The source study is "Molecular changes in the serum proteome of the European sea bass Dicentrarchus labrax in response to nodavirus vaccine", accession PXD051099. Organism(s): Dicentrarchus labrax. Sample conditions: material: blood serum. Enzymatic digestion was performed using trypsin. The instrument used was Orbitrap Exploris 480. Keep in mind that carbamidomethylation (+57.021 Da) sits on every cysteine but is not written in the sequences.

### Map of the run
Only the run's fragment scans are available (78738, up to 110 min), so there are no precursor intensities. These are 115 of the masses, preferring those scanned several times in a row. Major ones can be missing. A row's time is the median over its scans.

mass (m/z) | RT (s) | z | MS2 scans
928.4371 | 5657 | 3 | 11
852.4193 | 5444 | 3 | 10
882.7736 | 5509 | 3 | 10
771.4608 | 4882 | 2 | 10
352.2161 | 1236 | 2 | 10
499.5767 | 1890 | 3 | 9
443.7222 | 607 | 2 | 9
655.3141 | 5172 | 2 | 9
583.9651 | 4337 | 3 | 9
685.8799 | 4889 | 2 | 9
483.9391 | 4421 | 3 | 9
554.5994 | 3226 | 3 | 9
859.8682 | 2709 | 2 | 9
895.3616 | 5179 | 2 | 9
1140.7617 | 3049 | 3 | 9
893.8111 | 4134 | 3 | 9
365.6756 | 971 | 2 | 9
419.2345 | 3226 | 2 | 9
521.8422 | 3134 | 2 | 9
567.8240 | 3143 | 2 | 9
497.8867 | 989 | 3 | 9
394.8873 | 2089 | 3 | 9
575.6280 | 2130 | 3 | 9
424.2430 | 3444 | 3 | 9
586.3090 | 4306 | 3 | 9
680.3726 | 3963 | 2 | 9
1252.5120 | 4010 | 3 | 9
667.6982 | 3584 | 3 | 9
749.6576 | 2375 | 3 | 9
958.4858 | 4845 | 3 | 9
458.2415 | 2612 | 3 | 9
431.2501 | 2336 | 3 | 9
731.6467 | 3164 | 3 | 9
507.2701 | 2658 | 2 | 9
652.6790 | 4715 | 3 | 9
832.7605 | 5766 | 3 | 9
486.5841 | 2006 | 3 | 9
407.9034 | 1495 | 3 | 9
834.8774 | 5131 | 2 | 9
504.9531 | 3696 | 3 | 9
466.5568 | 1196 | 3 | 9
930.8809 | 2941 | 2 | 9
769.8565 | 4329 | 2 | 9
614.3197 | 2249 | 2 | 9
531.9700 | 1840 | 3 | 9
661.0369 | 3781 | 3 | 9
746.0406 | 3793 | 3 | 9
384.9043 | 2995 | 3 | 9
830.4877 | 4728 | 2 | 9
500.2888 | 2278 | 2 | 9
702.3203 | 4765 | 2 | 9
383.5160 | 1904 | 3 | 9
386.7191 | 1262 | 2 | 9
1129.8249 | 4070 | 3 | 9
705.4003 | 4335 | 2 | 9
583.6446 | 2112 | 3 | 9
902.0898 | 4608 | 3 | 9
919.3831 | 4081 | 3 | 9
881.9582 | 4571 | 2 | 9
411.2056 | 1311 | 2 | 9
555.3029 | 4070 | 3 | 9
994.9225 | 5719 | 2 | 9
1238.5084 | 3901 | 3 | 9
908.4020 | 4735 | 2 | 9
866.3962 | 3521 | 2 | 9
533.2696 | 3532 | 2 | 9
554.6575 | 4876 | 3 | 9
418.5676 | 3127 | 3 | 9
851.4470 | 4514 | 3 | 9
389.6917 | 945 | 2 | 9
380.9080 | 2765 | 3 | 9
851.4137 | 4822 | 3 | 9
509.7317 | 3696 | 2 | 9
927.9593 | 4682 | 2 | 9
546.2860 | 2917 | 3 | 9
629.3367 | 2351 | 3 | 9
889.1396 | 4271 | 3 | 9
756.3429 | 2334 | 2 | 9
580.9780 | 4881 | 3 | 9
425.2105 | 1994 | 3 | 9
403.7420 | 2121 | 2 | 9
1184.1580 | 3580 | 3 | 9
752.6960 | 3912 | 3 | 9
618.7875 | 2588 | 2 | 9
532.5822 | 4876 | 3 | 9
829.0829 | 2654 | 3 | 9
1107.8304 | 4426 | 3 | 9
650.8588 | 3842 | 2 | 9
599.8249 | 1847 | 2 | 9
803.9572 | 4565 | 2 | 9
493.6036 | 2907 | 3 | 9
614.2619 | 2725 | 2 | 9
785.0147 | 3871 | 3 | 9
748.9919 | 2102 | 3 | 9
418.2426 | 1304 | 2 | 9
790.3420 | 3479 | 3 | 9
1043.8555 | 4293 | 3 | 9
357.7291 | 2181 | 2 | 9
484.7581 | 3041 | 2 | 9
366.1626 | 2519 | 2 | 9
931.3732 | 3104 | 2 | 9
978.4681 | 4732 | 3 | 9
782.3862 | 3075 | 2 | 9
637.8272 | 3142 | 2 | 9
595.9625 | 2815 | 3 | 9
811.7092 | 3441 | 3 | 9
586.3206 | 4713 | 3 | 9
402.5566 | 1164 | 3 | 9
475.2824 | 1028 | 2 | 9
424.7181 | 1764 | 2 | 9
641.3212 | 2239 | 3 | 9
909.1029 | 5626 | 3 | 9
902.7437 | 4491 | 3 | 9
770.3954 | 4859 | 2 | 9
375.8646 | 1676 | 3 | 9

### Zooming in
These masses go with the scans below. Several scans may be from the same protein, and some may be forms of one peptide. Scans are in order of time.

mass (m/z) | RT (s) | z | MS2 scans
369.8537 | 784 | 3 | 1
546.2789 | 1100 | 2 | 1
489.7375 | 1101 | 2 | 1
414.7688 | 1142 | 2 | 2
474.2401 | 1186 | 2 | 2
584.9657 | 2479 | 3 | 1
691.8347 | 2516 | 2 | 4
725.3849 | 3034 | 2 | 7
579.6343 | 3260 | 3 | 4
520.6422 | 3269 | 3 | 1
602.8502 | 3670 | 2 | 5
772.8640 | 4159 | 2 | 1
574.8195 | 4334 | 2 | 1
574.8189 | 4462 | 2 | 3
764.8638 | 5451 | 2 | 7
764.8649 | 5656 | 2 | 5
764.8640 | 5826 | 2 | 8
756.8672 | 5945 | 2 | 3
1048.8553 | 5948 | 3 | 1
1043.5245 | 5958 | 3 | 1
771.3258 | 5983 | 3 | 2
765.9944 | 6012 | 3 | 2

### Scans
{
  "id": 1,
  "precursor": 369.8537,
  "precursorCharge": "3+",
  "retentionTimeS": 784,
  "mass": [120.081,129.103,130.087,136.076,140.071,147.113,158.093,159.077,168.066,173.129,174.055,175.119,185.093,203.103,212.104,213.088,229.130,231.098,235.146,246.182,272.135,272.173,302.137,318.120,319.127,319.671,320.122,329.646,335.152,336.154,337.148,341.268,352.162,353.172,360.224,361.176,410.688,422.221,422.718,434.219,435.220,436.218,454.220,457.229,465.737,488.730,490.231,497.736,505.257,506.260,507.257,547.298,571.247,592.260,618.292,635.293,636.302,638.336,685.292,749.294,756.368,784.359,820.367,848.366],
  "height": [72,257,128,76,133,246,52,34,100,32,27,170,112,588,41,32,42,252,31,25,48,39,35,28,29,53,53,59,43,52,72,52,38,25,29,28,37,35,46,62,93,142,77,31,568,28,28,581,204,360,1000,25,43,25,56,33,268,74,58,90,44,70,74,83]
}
Best hit: ISM[+15.9949]ERDNVK, very high, 99%
Ion assignments: 147.113 (y1), 246.182 (y2), 360.224 (y3), 454.220 (y7^2+), 497.736 (y8^2+), 129.103 (y1-H2O), 130.087 (y1-NH3), 422.221 (y7-CH4SO^2+), 465.737 (y8-CH4SO^2+), 488.730 (y8-H2O^2+), 173.129 (a2)

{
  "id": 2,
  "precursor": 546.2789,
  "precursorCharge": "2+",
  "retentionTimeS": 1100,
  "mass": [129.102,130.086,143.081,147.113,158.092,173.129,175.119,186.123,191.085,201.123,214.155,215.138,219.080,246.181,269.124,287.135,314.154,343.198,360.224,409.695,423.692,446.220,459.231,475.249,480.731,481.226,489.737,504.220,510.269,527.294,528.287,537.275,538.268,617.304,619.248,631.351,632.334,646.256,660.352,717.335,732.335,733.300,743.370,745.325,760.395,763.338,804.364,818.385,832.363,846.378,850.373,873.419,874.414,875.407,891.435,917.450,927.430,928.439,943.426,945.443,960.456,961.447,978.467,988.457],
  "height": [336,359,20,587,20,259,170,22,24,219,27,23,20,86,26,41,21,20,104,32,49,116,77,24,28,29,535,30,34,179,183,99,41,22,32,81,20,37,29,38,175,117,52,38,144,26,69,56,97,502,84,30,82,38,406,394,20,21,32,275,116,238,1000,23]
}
Against scan 1, this peptide measures about 16.00 Da lighter. The peaks in common include that scan's y1, y2 and y3. Shifted by that mass, divided by the ion's charge: that scan's y7^2+ to 446.220, y8^2+ to 489.737.
Best hit: ISMERDNVK, very high, 99%
Ion assignments: 147.113 (y1), 246.181 (y2), 360.224 (y3), 475.249 (y4), 631.351 (y5), 760.395 (y6), 891.435 (y7), 446.220 (y7^2+), 978.467 (y8), 489.737 (y8^2+), 201.123 (b2), 617.304 (b5), 732.335 (b6), 846.378 (b7), 423.692 (b7^2+), 945.443 (b8), 129.102 (y1-H2O), 130.086 (y1-NH3), 343.198 (y3-NH3), 743.370 (y6-NH3), 873.419 (y7-H2O), 874.414 (y7-NH3), 960.456 (y8-H2O), 961.447 (y8-NH3), 480.731 (y8-H2O^2+), 481.226 (y8-NH3^2+), 314.154 (b3-H2O), 927.430 (b8-H2O), 173.129 (a2), 818.385 (a7), 917.450 (a8), 537.275 (precursor-H2O^2+), 191.085 (int SM-CO), 219.080 (int SM), 504.220 (int SMER), 928.439 (b8-H2O M+1)

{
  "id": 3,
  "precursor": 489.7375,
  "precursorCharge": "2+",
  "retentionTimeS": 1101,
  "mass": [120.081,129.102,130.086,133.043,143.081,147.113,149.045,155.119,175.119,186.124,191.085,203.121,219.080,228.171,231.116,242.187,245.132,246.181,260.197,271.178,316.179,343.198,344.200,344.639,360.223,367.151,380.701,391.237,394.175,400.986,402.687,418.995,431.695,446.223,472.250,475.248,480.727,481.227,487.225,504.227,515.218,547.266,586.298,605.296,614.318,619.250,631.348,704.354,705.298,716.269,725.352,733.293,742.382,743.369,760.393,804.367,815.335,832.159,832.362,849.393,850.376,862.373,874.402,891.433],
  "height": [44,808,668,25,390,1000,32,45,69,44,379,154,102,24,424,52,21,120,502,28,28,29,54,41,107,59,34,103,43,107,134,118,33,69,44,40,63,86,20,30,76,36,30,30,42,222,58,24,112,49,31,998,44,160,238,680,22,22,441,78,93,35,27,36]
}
Relative to scan 2, this peptide measures about 113.08 Da lighter. Recurring here: scan 2's y1, y2, y3, y4, y5, y6, y7 and y7^2+. Moved by the same mass, divided by the ion's charge: that scan's b5 to 504.227 (b4 here), b6 to 619.250 (b5 here), b7 to 733.293 (b6 here), b7^2+ to 367.151 (b6^2+ here), b8 to 832.362 (b7 here).
Best hit: SMERDNVK, very high, 99%
Ion assignments: 147.113 (y1), 246.181 (y2), 360.223 (y3), 475.248 (y4), 631.348 (y5), 316.179 (y5^2+), 760.393 (y6), 380.701 (y6^2+), 891.433 (y7), 446.223 (y7^2+), 219.080 (b2), 504.227 (b4), 619.250 (b5), 733.293 (b6), 367.151 (b6^2+), 832.362 (b7), 129.102 (y1-H2O), 130.086 (y1-NH3), 228.171 (y2-H2O), 343.198 (y3-NH3), 614.318 (y5-NH3), 742.382 (y6-H2O), 743.369 (y6-NH3), 874.402 (y7-NH3), 716.269 (b6-NH3), 815.335 (b7-NH3), 191.085 (a2), 705.298 (a6), 804.367 (a7), 480.727 (precursor-H2O^2+), 481.227 (precursor-NH3^2+), 515.218 (int ERDN)

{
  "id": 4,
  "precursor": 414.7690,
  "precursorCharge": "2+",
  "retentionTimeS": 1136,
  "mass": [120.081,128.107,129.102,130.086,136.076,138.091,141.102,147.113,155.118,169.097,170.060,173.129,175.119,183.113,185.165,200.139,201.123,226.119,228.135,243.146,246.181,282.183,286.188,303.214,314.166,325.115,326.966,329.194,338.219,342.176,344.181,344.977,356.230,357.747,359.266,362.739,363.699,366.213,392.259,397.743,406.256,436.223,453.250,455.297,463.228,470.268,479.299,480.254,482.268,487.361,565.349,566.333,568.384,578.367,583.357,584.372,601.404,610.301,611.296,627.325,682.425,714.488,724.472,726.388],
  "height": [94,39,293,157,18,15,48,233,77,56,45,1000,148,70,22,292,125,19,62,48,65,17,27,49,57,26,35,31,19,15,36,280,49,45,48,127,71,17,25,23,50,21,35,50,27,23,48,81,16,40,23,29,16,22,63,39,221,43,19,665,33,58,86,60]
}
Best hit: NLNKLVK, very high, 99%
Ion assignments: 147.113 (y1), 246.181 (y2), 359.266 (y3), 487.361 (y4), 601.404 (y5), 714.488 (y6), 357.747 (y6^2+), 228.135 (b2), 342.176 (b3), 470.268 (b4), 583.357 (b5), 682.425 (b6), 129.102 (y1-H2O), 130.086 (y1-NH3), 584.372 (y5-NH3), 453.250 (b4-NH3), 565.349 (b5-H2O), 566.333 (b5-NH3), 200.139 (a2), 406.256 (precursor-NH3^2+), 356.230 (int LNK), 455.297 (int NKLV)

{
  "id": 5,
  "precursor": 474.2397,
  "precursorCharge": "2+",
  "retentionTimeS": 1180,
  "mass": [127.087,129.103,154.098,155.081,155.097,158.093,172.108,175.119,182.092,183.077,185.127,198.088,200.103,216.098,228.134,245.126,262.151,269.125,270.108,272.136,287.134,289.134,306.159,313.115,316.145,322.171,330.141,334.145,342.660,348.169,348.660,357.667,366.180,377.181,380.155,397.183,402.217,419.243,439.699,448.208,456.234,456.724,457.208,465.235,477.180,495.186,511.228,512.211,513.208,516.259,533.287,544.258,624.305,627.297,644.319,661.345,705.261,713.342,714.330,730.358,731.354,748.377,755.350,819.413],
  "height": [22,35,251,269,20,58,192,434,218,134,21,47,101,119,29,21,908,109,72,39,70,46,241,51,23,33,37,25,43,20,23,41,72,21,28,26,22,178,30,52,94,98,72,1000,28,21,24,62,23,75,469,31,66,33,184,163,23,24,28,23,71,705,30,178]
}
Best hit: QASQNLMR, very high, 99%
Ion assignments: 175.119 (y1), 306.159 (y2), 419.243 (y3), 533.287 (y4), 661.345 (y5), 748.377 (y6), 819.413 (y7), 200.103 (b2), 287.134 (b3), 158.093 (y1-NH3), 289.134 (y2-NH3), 402.217 (y3-NH3), 516.259 (y4-NH3), 644.319 (y5-NH3), 731.354 (y6-NH3), 366.180 (y6-NH3^2+), 182.092 (b2-H2O), 183.077 (b2-NH3), 269.125 (b3-H2O), 270.108 (b3-NH3), 397.183 (b4-H2O), 511.228 (b5-H2O), 512.211 (b5-NH3), 624.305 (b6-H2O), 755.350 (b7-H2O), 172.108 (a2), 465.235 (precursor-H2O^2+), 198.088 (int SQ-H2O), 216.098 (int SQ), 228.134 (int NL), 330.141 (int SQN)

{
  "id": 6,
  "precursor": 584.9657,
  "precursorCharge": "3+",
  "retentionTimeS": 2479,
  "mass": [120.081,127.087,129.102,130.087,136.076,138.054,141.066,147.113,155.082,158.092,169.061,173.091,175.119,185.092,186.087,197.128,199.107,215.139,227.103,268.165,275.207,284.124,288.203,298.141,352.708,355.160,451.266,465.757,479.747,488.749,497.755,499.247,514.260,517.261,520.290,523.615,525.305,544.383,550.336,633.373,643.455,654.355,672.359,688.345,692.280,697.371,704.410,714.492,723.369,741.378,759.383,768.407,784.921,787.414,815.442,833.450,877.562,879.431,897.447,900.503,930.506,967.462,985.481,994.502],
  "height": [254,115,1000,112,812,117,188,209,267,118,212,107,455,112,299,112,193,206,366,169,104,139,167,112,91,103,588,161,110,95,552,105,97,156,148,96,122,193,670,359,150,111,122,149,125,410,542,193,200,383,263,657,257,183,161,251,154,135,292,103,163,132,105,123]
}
Best hit: ELKTAESPEAM[+15.9949]VYLR, very high, 99%
Ion assignments: 175.119 (y1), 288.203 (y2), 451.266 (y3), 550.336 (y4), 697.371 (y5), 768.407 (y6), 897.447 (y7), 994.502 (y8), 497.755 (y8^2+), 672.359 (b6), 759.383 (b7), 985.481 (b9), 158.092 (y1-NH3), 633.373 (y5-CH4SO), 704.410 (y6-CH4SO), 833.450 (y7-CH4SO), 879.431 (y7-H2O), 930.506 (y8-CH4SO), 465.757 (y8-CH4SO^2+), 488.749 (y8-H2O^2+), 525.305 (b5-H2O), 741.378 (b7-H2O), 215.139 (a2), 155.082 (int TA-H2O), 173.091 (int TA), 185.092 (int SP), 199.107 (int PE-CO), 227.103 (int PE), 298.141 (int PEA), 136.076 (immonium Y)

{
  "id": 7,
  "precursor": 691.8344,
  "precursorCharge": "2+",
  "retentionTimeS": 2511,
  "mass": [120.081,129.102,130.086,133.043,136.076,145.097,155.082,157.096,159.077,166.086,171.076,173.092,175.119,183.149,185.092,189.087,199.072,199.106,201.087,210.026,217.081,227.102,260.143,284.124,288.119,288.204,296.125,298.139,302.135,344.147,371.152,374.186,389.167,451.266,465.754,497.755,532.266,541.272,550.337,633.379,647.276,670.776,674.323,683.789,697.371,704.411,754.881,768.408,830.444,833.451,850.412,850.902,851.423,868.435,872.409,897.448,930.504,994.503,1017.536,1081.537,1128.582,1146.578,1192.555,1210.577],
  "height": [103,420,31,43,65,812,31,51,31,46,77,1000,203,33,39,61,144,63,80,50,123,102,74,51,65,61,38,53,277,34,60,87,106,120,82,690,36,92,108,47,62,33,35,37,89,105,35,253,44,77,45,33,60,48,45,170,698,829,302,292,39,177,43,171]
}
Relative to scan 6, this peptide measures about 370.22 Da lighter. Shared peaks include scan 6's y2, y3, y4, y5, y6, y7, y8 and y8^2+. Moved by the same mass: that scan's b6 to 302.135 (b3 here), b7 to 389.167 (b4 here).
Best hit: TAESPEAM[+15.9949]VYLR, very high, 99%
Ion assignments: 175.119 (y1), 288.204 (y2), 451.266 (y3), 550.337 (y4), 697.371 (y5), 768.408 (y6), 897.448 (y7), 994.503 (y8), 497.755 (y8^2+), 1081.537 (y9), 541.272 (y9^2+), 1210.577 (y10), 173.092 (b2), 302.135 (b3), 389.167 (b4), 704.411 (y6-CH4SO), 833.451 (y7-CH4SO), 930.504 (y8-CH4SO), 465.754 (y8-CH4SO^2+), 1017.536 (y9-CH4SO), 532.266 (y9-H2O^2+), 1146.578 (y10-CH4SO), 155.082 (b2-H2O), 284.124 (b3-H2O), 371.152 (b4-H2O), 145.097 (a2), 157.096 (int SP-CO), 185.092 (int SP), 189.087 (int ES-CO), 199.072 (int ES-H2O), 199.106 (int PE-CO), 201.087 (int AE), 217.081 (int ES), 227.102 (int PE), 288.119 (int AES), 298.139 (int PEA), 136.076 (immonium Y)

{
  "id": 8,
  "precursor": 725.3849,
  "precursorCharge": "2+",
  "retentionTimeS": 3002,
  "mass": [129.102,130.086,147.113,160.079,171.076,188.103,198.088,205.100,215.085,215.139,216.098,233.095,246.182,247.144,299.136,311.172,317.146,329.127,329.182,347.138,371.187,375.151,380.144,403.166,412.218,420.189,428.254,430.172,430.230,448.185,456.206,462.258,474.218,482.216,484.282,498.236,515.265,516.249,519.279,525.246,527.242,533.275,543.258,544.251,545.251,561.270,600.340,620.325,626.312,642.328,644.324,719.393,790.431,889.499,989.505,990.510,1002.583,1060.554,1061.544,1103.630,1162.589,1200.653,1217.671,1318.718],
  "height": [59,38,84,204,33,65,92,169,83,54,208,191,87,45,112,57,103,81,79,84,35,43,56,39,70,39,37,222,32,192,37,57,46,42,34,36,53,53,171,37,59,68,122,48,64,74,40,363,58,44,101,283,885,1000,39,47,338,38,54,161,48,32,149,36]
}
Best hit: MTNTLVAVTGSEVK, very high, 99%
Ion assignments: 147.113 (y1), 246.182 (y2), 462.258 (y4), 519.279 (y5), 620.325 (y6), 719.393 (y7), 790.431 (y8), 889.499 (y9), 1002.583 (y10), 1103.630 (y11), 1217.671 (y12), 1318.718 (y13), 233.095 (b2), 347.138 (b3), 448.185 (b4), 561.270 (b5), 129.102 (y1-H2O), 130.086 (y1-NH3), 1200.653 (y12-NH3), 600.340 (y12-H2O^2+), 215.085 (b2-H2O), 329.127 (b3-H2O), 430.172 (b4-H2O), 543.258 (b5-H2O), 642.328 (b6-H2O), 205.100 (a2), 420.189 (a4), 533.275 (a5), 188.103 (int TN-CO), 198.088 (int TN-H2O), 215.139 (int TL), 216.098 (int TN), 299.136 (int TNT-H2O), 311.172 (int NTL-H2O), 317.146 (int TNT), 329.182 (int NTL), 375.151 (int TGSE), 430.230 (int TNTL)

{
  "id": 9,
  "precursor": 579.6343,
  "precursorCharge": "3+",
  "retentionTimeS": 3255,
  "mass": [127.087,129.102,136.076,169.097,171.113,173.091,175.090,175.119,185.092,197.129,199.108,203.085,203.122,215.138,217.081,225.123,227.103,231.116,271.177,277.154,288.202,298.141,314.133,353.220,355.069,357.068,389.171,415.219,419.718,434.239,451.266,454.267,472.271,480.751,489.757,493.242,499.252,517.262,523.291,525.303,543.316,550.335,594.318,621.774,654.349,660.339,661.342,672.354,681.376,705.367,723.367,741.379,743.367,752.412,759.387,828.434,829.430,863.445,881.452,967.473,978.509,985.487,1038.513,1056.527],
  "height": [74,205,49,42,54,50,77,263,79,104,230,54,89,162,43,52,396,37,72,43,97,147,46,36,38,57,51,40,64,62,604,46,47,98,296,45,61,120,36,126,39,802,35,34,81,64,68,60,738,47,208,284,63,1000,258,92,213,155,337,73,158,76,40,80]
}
Relative to scan 6, this peptide measures about 15.99 Da lighter. The peaks in common include scan 6's b6, b7, b9, y1, y2, y3 and y4. Moved by the same mass, divided by the ion's charge: that scan's y5 to 681.376, y6 to 752.412, y7 to 881.452, y8 to 978.509, y8^2+ to 489.757.
Best hit: ELKTAESPEAMVYLR, very high, 99%
Ion assignments: 175.119 (y1), 288.202 (y2), 451.266 (y3), 550.335 (y4), 681.376 (y5), 752.412 (y6), 881.452 (y7), 978.509 (y8), 489.757 (y8^2+), 472.271 (b4), 543.316 (b5), 672.354 (b6), 759.387 (b7), 985.487 (b9), 493.242 (b9^2+), 1056.527 (b10), 271.177 (y2-NH3), 434.239 (y3-NH3), 863.445 (y7-H2O), 480.751 (y8-H2O^2+), 225.123 (b2-H2O), 353.220 (b3-H2O), 454.267 (b4-H2O), 525.303 (b5-H2O), 654.349 (b6-H2O), 741.379 (b7-H2O), 419.718 (b8-H2O^2+), 967.473 (b9-H2O), 1038.513 (b10-H2O), 215.138 (a2), 173.091 (int TA), 175.090 (int AM-CO), 185.092 (int SP), 199.108 (int PE-CO), 203.085 (int AM), 203.122 (int MV-CO), 217.081 (int ES), 227.103 (int PE), 231.116 (int MV), 277.154 (int YL), 298.141 (int PEA), 314.133 (int ESP), 136.076 (immonium Y)

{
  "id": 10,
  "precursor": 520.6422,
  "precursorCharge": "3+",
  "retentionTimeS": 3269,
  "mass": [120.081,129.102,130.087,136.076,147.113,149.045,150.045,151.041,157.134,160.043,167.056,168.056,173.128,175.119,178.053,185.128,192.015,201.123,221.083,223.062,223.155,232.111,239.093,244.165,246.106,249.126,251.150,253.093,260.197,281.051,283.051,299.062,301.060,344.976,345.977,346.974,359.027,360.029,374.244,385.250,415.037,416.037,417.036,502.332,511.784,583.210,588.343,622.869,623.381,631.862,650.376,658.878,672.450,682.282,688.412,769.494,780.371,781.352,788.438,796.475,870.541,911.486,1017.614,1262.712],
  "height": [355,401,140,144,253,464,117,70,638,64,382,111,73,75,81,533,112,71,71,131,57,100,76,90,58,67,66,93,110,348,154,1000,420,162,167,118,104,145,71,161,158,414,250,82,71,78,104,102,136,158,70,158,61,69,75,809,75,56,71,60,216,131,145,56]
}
Best hit: IALSGTFTPGIKGGLK, very high, 99%
Ion assignments: 147.113 (y1), 260.197 (y2), 374.244 (y4), 502.332 (y5), 672.450 (y7), 769.494 (y8), 870.541 (y9), 1017.614 (y10), 588.343 (y12^2+), 1262.712 (y13), 631.862 (y13^2+), 688.412 (y14^2+), 185.128 (b2), 385.250 (b4), 129.102 (y1-H2O), 130.087 (y1-NH3), 157.134 (a2), 120.081 (immonium F)

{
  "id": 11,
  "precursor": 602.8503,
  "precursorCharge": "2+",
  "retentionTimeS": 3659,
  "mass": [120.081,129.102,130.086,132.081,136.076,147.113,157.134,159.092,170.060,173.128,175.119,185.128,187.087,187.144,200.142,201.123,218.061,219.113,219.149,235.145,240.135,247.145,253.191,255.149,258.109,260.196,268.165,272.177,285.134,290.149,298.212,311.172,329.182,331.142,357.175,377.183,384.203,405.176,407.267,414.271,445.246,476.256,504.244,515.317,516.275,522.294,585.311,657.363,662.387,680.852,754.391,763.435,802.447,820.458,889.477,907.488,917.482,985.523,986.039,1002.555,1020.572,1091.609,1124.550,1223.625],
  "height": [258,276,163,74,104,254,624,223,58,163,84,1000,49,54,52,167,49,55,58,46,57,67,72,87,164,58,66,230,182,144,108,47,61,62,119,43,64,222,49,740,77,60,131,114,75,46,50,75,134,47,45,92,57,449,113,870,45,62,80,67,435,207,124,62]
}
Relative to scan 10, this peptide measures about 355.22 Da lighter. The peaks in common include that scan's b2, y1 and y2. Moved by the same mass: scan 10's y8 to 414.271 (y4 here), y9 to 515.317 (y5 here), y10 to 662.387 (y6 here), y13 to 907.488 (y9 here).
Best hit: IALSGTFTPGIK, very high, 99%
Ion assignments: 147.113 (y1), 260.196 (y2), 414.271 (y4), 515.317 (y5), 662.387 (y6), 763.435 (y7), 820.458 (y8), 907.488 (y9), 1020.572 (y10), 1091.609 (y11), 185.128 (b2), 298.212 (b3), 129.102 (y1-H2O), 130.086 (y1-NH3), 802.447 (y8-H2O), 889.477 (y9-H2O), 445.246 (y9-H2O^2+), 1002.555 (y10-H2O), 157.134 (a2), 173.128 (int LS-CO), 201.123 (int LS), 268.165 (int PGI), 329.182 (int ALSG), 120.081 (immonium F)

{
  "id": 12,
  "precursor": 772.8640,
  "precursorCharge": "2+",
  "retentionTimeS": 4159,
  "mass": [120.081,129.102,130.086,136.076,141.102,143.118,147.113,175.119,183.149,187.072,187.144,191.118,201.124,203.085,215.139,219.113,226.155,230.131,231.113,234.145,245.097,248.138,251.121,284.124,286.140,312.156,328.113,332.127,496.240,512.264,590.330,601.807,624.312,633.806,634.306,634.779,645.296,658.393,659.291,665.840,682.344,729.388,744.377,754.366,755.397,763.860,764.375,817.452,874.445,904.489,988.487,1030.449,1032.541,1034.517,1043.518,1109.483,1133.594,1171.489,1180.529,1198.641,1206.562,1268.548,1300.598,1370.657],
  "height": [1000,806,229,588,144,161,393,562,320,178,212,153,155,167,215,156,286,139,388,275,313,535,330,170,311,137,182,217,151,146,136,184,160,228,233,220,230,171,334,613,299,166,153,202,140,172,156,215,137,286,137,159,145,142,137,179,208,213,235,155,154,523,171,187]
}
Best hit: MFPADLM[+15.9949]QSLM[+15.9949]TK, low, 60%
Ion assignments: 147.113 (y1), 633.806 (y11^2+), 129.102 (y1-H2O), 130.086 (y1-NH3), 1034.517 (y9-CH4SO), 601.807 (y11-CH4SO^2+), 251.121 (a2), 763.860 (precursor-H2O^2+), 120.081 (immonium F), 634.306 (y11^2+ M+1)
Another precursor seems to contribute: QFPDDCVSVFDSK [z=2] - 234.145 (y2), 496.240 (y4), 682.344 (y6), 1171.489 (y10), 1268.548 (y11)

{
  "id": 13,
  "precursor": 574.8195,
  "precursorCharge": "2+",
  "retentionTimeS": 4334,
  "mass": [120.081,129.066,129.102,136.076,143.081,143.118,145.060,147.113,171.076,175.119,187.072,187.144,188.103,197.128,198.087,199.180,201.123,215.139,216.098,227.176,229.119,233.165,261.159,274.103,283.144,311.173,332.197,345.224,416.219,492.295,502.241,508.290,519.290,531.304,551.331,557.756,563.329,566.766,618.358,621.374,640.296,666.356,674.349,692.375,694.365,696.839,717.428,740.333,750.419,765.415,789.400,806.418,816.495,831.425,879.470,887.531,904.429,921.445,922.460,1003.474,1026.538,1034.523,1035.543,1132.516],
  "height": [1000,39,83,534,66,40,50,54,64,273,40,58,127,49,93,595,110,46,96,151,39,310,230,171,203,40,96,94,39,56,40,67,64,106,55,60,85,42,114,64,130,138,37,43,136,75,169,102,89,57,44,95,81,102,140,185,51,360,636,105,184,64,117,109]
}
Best hit: LLGN[+0.9840]ELGYLR, very high, 98%
Ion assignments: 175.119 (y1), 508.290 (y4), 621.374 (y5), 750.419 (y6), 922.460 (y8), 1035.543 (y9), 227.176 (b2), 199.180 (a2), 136.076 (immonium Y)

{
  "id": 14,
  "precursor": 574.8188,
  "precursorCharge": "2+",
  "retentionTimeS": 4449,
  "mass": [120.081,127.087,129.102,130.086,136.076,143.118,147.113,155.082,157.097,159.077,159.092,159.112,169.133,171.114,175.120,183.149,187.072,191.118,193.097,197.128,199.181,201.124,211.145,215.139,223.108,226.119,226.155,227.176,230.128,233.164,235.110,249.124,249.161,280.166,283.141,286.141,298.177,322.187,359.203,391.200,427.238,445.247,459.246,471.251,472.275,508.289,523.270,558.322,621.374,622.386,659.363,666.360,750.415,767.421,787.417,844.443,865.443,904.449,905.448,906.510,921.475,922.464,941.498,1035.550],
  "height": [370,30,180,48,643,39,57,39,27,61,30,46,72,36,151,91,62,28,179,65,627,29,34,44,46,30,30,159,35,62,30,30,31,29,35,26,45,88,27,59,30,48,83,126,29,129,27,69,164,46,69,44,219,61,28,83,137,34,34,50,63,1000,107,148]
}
Same precursor as scan 13, but 2 min later. Shared peaks include that scan's b2, y1, y4, y5, y6, y8 and y9.
Best hit: LLGN[+0.9840]ELGYLR, very high, 99%
Ion assignments: 175.120 (y1), 508.289 (y4), 621.374 (y5), 750.415 (y6), 865.443 (y7), 922.464 (y8), 1035.550 (y9), 227.176 (b2), 904.449 (y8-H2O), 199.181 (a2), 143.118 (int LG-CO), 171.114 (int LG), 286.141 (int LGN[+0.9840]), 136.076 (immonium Y), 905.448 (y8-H2O M+1)

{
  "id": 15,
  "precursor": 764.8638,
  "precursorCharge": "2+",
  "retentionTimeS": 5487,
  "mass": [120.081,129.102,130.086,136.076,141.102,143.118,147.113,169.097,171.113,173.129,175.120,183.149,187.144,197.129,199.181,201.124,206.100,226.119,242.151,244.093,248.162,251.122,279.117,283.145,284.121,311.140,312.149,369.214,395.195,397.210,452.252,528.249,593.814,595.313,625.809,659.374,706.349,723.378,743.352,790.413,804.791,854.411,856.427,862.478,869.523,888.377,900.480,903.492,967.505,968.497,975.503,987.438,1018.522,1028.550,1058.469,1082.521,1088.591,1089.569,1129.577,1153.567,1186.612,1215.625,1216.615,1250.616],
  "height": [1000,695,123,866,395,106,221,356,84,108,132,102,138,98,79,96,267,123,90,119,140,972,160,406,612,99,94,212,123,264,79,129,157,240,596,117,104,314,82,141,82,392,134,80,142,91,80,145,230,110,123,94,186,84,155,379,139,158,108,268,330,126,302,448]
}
Best hit: MFPADLMQSLM[+15.9949]TK, very high, 99%
Ion assignments: 147.113 (y1), 248.162 (y2), 395.195 (y3), 595.313 (y5), 723.378 (y6), 854.411 (y7), 967.505 (y8), 1082.521 (y9), 1153.567 (y10), 1250.616 (y11), 625.809 (y11^2+), 279.117 (b2), 129.102 (y1-H2O), 130.086 (y1-NH3), 659.374 (y6-CH4SO), 706.349 (y6-NH3), 790.413 (y7-CH4SO), 1018.522 (y9-CH4SO), 1089.569 (y10-CH4SO), 1186.612 (y11-CH4SO), 593.814 (y11-CH4SO^2+), 251.122 (a2), 397.210 (int PADL), 528.249 (int PADLM), 120.081 (immonium F)

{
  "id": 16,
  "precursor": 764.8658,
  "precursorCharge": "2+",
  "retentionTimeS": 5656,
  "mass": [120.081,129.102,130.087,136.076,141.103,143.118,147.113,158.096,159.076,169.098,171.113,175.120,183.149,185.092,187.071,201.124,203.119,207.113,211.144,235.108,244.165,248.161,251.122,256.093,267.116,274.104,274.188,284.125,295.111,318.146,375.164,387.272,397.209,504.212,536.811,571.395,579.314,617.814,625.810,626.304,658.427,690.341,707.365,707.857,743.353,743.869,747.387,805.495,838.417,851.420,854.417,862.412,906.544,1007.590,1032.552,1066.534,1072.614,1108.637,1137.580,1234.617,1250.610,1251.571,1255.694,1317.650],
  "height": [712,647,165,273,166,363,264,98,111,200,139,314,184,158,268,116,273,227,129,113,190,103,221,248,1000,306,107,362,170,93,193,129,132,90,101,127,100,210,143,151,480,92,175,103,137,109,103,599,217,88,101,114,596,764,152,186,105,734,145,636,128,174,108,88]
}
Best hit: M[+15.9949]FPADLMQSLMTK, very high, 99%
Ion assignments: 147.113 (y1), 248.161 (y2), 579.314 (y5), 838.417 (y7), 1066.534 (y9), 1137.580 (y10), 1234.617 (y11), 617.814 (y11^2+), 295.111 (b2), 129.102 (y1-H2O), 130.087 (y1-NH3), 690.341 (y6-NH3), 267.116 (a2), 284.125 (int PAD), 397.209 (int PADL), 120.081 (immonium F)

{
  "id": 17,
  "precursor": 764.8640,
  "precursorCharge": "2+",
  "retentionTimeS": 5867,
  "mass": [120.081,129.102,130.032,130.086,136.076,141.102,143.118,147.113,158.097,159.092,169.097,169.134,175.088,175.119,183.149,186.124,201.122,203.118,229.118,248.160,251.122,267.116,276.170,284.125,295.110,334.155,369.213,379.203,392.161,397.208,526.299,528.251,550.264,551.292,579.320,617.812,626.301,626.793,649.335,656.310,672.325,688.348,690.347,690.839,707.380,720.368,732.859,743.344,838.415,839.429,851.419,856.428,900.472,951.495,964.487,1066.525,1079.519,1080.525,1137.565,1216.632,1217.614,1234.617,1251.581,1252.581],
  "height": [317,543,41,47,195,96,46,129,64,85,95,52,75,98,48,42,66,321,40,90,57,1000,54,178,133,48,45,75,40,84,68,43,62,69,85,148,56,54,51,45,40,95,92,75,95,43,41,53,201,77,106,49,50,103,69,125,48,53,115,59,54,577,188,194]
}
The same precursor as scan 16, but 4 min later. The peaks in common include that scan's y1, y2, y5, y7, y9, y10, y11 and y11^2+.
Best hit: M[+15.9949]FPADLMQSLMTK, very high, 99%
Ion assignments: 147.113 (y1), 248.160 (y2), 379.203 (y3), 579.320 (y5), 707.380 (y6), 838.415 (y7), 951.495 (y8), 1066.525 (y9), 1137.565 (y10), 1234.617 (y11), 617.812 (y11^2+), 295.110 (b2), 392.161 (b3), 129.102 (y1-H2O), 130.086 (y1-NH3), 690.347 (y6-NH3), 267.116 (a2), 141.102 (int PA-CO), 169.097 (int PA), 201.122 (int SL), 229.118 (int DL), 284.125 (int PAD), 397.208 (int PADL), 528.251 (int PADLM), 656.310 (int PADLMQ), 120.081 (immonium F)

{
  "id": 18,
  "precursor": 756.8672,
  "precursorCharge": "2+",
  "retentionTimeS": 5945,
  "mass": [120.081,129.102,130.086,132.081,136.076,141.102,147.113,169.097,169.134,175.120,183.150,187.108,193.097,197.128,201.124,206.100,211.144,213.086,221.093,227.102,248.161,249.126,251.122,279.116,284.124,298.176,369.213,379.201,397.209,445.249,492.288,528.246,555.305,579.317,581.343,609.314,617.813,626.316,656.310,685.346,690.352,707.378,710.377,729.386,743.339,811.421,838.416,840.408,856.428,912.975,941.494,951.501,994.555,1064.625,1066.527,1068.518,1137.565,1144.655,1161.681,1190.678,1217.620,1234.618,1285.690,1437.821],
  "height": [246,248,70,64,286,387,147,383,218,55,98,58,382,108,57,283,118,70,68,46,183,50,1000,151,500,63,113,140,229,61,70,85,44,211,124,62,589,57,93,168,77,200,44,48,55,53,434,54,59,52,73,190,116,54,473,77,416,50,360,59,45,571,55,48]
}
Compared with scan 15, the neutral mass is about 15.99 Da lighter. Recurring here: scan 15's b2, y1 and y2. Moved by the same mass: that scan's y3 to 379.201, y5 to 579.317, y6 to 707.378, y7 to 838.416, y8 to 951.501.
Best hit: MFPADLMQSLMTK, very high, 99%
Ion assignments: 147.113 (y1), 248.161 (y2), 379.201 (y3), 492.288 (y4), 579.317 (y5), 707.378 (y6), 838.416 (y7), 951.501 (y8), 1066.527 (y9), 1137.565 (y10), 1234.618 (y11), 617.813 (y11^2+), 279.116 (b2), 129.102 (y1-H2O), 130.086 (y1-NH3), 690.352 (y6-NH3), 251.122 (a2), 141.102 (int PA-CO), 169.097 (int PA), 201.124 (int SL), 284.124 (int PAD), 397.209 (int PADL), 528.246 (int PADLM), 656.310 (int PADLMQ), 120.081 (immonium F)

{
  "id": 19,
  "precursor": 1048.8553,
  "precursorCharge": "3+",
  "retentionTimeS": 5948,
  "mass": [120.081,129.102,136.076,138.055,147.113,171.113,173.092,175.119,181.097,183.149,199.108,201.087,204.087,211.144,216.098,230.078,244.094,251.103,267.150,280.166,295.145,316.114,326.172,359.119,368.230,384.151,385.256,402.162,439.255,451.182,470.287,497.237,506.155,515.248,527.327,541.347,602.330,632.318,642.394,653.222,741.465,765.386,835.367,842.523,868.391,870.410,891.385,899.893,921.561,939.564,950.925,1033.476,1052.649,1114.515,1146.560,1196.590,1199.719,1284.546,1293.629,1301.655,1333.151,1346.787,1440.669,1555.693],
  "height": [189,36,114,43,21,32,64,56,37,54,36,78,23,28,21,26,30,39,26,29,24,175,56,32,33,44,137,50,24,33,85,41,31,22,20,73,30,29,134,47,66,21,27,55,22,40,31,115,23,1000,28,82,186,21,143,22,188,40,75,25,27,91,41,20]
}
Best hit: ADNTIFAHYIFM[+15.9949]DNEFFLPTVTGVPLR, very high, 99%
Ion assignments: 175.119 (y1), 385.256 (y3), 541.347 (y5), 642.394 (y6), 741.465 (y7), 939.564 (y9), 470.287 (y9^2+), 1052.649 (y10), 1199.719 (y11), 1346.787 (y12), 402.162 (b4), 515.248 (b5), 870.410 (b8), 1033.476 (b9), 1146.560 (b10), 1293.629 (b11), 1440.669 (b12), 1555.693 (b13), 835.367 (b14^2+), 899.893 (b15^2+), 368.230 (y3-NH3), 921.561 (y9-H2O), 384.151 (b4-H2O), 497.237 (b5-H2O), 891.385 (b15-NH3^2+), 171.113 (int PT-CO), 181.097 (int PT-H2O), 183.149 (int LP-CO), 199.108 (int PT), 211.144 (int LP), 216.098 (int NT), 230.078 (int DN), 244.094 (int NE), 267.150 (int FF-CO), 295.145 (int FF), 359.119 (int DNE), 506.155 (int M[+15.9949]DNE), 120.081 (immonium F), 136.076 (immonium Y)

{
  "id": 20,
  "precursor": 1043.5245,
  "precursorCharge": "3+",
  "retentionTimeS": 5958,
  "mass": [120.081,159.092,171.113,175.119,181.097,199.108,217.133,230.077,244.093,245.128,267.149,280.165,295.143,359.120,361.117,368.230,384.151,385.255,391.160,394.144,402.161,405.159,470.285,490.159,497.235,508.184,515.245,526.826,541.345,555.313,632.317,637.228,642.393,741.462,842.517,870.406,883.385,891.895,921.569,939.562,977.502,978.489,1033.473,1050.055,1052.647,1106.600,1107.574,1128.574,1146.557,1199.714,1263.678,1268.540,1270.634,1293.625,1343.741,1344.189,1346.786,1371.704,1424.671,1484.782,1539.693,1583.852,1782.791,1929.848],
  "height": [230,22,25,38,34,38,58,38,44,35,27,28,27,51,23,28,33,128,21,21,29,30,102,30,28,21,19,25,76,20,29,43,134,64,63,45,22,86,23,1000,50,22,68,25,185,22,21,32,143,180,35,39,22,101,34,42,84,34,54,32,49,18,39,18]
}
Against scan 19, this peptide measures about 15.99 Da lighter. Recurring here: scan 19's y5, y6, y7, y9, y9^2+, y10, y11 and y12. Moved by the same mass, divided by the ion's charge: that scan's b12 to 1424.671, b13 to 1539.693, b15^2+ to 891.895.
Best hit: ADNTIFAHYIFMDNEFFLPTVTGVPLR, very high, 99%
Ion assignments: 175.119 (y1), 385.255 (y3), 541.345 (y5), 642.393 (y6), 741.462 (y7), 842.517 (y8), 939.562 (y9), 470.285 (y9^2+), 1052.647 (y10), 526.826 (y10^2+), 1199.714 (y11), 1346.786 (y12), 402.161 (b4), 515.245 (b5), 870.406 (b8), 1033.473 (b9), 1146.557 (b10), 1293.625 (b11), 1424.671 (b12), 1539.693 (b13), 1782.791 (b15), 891.895 (b15^2+), 1929.848 (b16), 368.230 (y3-NH3), 384.151 (b4-H2O), 497.235 (b5-H2O), 883.385 (b15-NH3^2+), 171.113 (int PT-CO), 181.097 (int PT-H2O), 199.108 (int PT), 230.077 (int DN), 244.093 (int NE), 267.149 (int FF-CO), 295.143 (int FF), 359.120 (int DNE), 361.117 (int MDN), 391.160 (int NEF), 394.144 (int FMD), 490.159 (int MDNE), 508.184 (int FMDN), 555.313 (int PTVTGV), 120.081 (immonium F)

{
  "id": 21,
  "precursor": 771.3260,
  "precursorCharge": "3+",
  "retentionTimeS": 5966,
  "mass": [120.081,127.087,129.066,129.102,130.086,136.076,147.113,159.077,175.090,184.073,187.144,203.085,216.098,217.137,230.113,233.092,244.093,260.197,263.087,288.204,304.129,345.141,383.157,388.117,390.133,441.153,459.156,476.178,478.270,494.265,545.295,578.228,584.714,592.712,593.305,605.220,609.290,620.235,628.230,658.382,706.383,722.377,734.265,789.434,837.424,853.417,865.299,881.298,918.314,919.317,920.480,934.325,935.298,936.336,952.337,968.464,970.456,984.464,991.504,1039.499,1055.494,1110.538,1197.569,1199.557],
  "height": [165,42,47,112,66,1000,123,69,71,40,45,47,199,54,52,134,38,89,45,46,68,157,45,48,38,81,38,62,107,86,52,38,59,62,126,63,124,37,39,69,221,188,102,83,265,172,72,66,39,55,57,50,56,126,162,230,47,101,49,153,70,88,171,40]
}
Best hit: TNEMEEM[+15.9949]AYSAAMMIDSMLK, very high, 99%
Ion assignments: 147.113 (y1), 260.197 (y2), 478.270 (y4), 593.305 (y5), 706.383 (y6), 837.424 (y7), 968.464 (y8), 1039.499 (y9), 1110.538 (y10), 1197.569 (y11), 216.098 (b2), 345.141 (b3), 476.178 (b4), 605.220 (b5), 734.265 (b6), 881.298 (b7), 952.337 (b8), 129.102 (y1-H2O), 130.086 (y1-NH3), 459.156 (b4-NH3), 934.325 (b8-H2O), 159.077 (int SA), 175.090 (int AM-CO), 203.085 (int AM), 230.113 (int SAA), 244.093 (int NE), 263.087 (int MM), 390.133 (int EME), 136.076 (immonium Y)

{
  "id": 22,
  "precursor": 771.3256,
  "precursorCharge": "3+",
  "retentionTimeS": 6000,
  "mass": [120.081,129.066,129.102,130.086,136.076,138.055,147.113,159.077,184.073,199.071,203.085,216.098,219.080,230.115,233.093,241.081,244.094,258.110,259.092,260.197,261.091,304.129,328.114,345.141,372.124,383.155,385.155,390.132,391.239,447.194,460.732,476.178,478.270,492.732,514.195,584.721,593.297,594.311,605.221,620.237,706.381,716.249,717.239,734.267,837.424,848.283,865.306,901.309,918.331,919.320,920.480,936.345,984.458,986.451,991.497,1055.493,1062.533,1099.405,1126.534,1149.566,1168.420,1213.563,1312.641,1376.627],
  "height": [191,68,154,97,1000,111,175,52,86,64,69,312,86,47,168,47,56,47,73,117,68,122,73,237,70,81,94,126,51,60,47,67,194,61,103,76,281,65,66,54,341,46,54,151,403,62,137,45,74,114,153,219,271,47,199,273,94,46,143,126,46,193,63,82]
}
The same precursor as scan 21. A modification may sit on another residue here, which would move the fragments between the two sites. Recurring here: scan 21's b5, b6, y1, y2, y4, y5, y6 and y7.
Best hit: TNEMEEMAYSAAM[+15.9949]MIDSMLK, high, 95% or TNEMEEMAYSAAMM[+15.9949]IDSMLK, very low, 5%
Ion assignments for the leading candidate: 147.113 (y1), 260.197 (y2), 391.239 (y3), 478.270 (y4), 593.297 (y5), 706.381 (y6), 837.424 (y7), 984.458 (y8), 492.732 (y8^2+), 1055.493 (y9), 1126.534 (y10), 1213.563 (y11), 1376.627 (y12), 216.098 (b2), 345.141 (b3), 476.178 (b4), 605.221 (b5), 734.267 (b6), 865.306 (b7), 936.345 (b8), 1099.405 (b9), 129.102 (y1-H2O), 130.086 (y1-NH3), 460.732 (y8-CH4SO^2+), 991.497 (y9-CH4SO), 1062.533 (y10-CH4SO), 1149.566 (y11-CH4SO), 199.071 (b2-NH3), 328.114 (b3-NH3), 717.239 (b6-NH3), 848.283 (b7-NH3), 918.331 (b8-H2O), 919.320 (b8-NH3), 1168.420 (b10-H2O), 159.077 (int SA), 203.085 (int MA), 219.080 (int AM[+15.9949]), 230.115 (int SAA), 241.081 (int EE-H2O), 244.094 (int NE), 259.092 (int EE), 261.091 (int EM), 372.124 (int EME-H2O), 390.132 (int EME), 447.194 (int MIDS), 136.076 (immonium Y)

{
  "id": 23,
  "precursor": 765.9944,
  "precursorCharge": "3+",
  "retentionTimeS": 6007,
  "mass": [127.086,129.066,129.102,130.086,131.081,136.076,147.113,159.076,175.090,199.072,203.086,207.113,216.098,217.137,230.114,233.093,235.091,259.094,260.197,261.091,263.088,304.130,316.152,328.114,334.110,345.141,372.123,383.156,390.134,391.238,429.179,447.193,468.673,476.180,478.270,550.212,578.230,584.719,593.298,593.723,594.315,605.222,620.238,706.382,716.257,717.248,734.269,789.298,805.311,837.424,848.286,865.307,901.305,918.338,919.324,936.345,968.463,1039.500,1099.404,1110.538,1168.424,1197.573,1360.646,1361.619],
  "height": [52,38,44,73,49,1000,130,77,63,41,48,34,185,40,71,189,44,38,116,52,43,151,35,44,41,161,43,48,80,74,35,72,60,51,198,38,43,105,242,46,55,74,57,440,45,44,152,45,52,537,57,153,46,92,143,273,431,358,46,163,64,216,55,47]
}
Relative to scan 22, the neutral mass is about 15.99 Da lighter. Recurring here: that scan's b9, y1, y2, y3, y4, y5, y6 and y7. Moved by the same mass: that scan's y8 to 968.463, y9 to 1039.500, y10 to 1110.538, y11 to 1197.573.
Best hit: TNEMEEMAYSAAMMIDSMLK, very high, 99%
Ion assignments: 147.113 (y1), 260.197 (y2), 391.238 (y3), 478.270 (y4), 593.298 (y5), 706.382 (y6), 837.424 (y7), 968.463 (y8), 1039.500 (y9), 1110.538 (y10), 1197.573 (y11), 216.098 (b2), 345.141 (b3), 476.180 (b4), 605.222 (b5), 734.269 (b6), 865.307 (b7), 936.345 (b8), 1099.404 (b9), 129.102 (y1-H2O), 130.086 (y1-NH3), 199.072 (b2-NH3), 328.114 (b3-NH3), 716.257 (b6-H2O), 848.286 (b7-NH3), 918.338 (b8-H2O), 919.324 (b8-NH3), 1168.424 (b10-H2O), 131.081 (int SA-CO), 159.076 (int SA), 175.090 (int MA-CO), 203.086 (int MA), 230.114 (int SAA), 235.091 (int MM-CO), 259.094 (int EE), 261.091 (int EM), 263.088 (int MM), 316.152 (int IDS), 334.110 (int DSM), 372.123 (int EME-H2O), 390.134 (int EME), 447.193 (int MIDS), 136.076 (immonium Y)

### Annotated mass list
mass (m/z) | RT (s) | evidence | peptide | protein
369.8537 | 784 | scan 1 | ISM[+15.9949]ERDNVK | apobb.1
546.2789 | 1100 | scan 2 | ISMERDNVK | apobb.1
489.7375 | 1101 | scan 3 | SMERDNVK | apobb.1
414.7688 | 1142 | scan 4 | NLNKLVK | apobb.1
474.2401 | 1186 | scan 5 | QASQNLMR | apobb.1
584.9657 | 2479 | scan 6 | ELKTAESPEAM[+15.9949]VYLR | apobb.1
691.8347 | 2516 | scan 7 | TAESPEAM[+15.9949]VYLR | apobb.1
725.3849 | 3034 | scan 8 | MTNTLVAVTGSEVK | apobb.1
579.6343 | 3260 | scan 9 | ELKTAESPEAMVYLR | apobb.1
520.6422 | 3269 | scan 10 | IALSGTFTPGIKGGLK | apobb.1
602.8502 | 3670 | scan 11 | IALSGTFTPGIK | apobb.1
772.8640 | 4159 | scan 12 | MFPADLM[+15.9949]QSLM[+15.9949]TK (uncertain) | apobb.1, if the peptide is right
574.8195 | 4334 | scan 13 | LLGN[+0.9840]ELGYLR | apobb.1
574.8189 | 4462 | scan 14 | LLGN[+0.9840]ELGYLR | apobb.1
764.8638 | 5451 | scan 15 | MFPADLMQSLM[+15.9949]TK | apobb.1
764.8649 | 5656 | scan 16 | M[+15.9949]FPADLMQSLMTK | apobb.1
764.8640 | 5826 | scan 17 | M[+15.9949]FPADLMQSLMTK | apobb.1
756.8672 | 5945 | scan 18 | MFPADLMQSLMTK | apobb.1
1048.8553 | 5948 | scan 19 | ADNTIFAHYIFM[+15.9949]DNEFFLPTVTGVPLR | apobb.1
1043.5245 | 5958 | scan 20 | ADNTIFAHYIFMDNEFFLPTVTGVPLR | apobb.1
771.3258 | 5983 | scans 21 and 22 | TNEMEEM[+15.9949]AYSAAMMIDSMLK | apobb.1
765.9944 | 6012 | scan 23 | TNEMEEMAYSAAMMIDSMLK | apobb.1

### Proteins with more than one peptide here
- Scans 1, 2, 3, 4, 5, 6, 7, 8, 9, 10, 11, 13, 14, 15, 16, 17, 18, 19, 20, 21, 22 and 23: 13 peptides of Vitellogenin domain-containing protein (apobb.1, A0A8C4GX89). These scans cover residues 718-725, 730-837, 887-895 and 910-923 of its 3807 residues. Scan 12 may belong here too.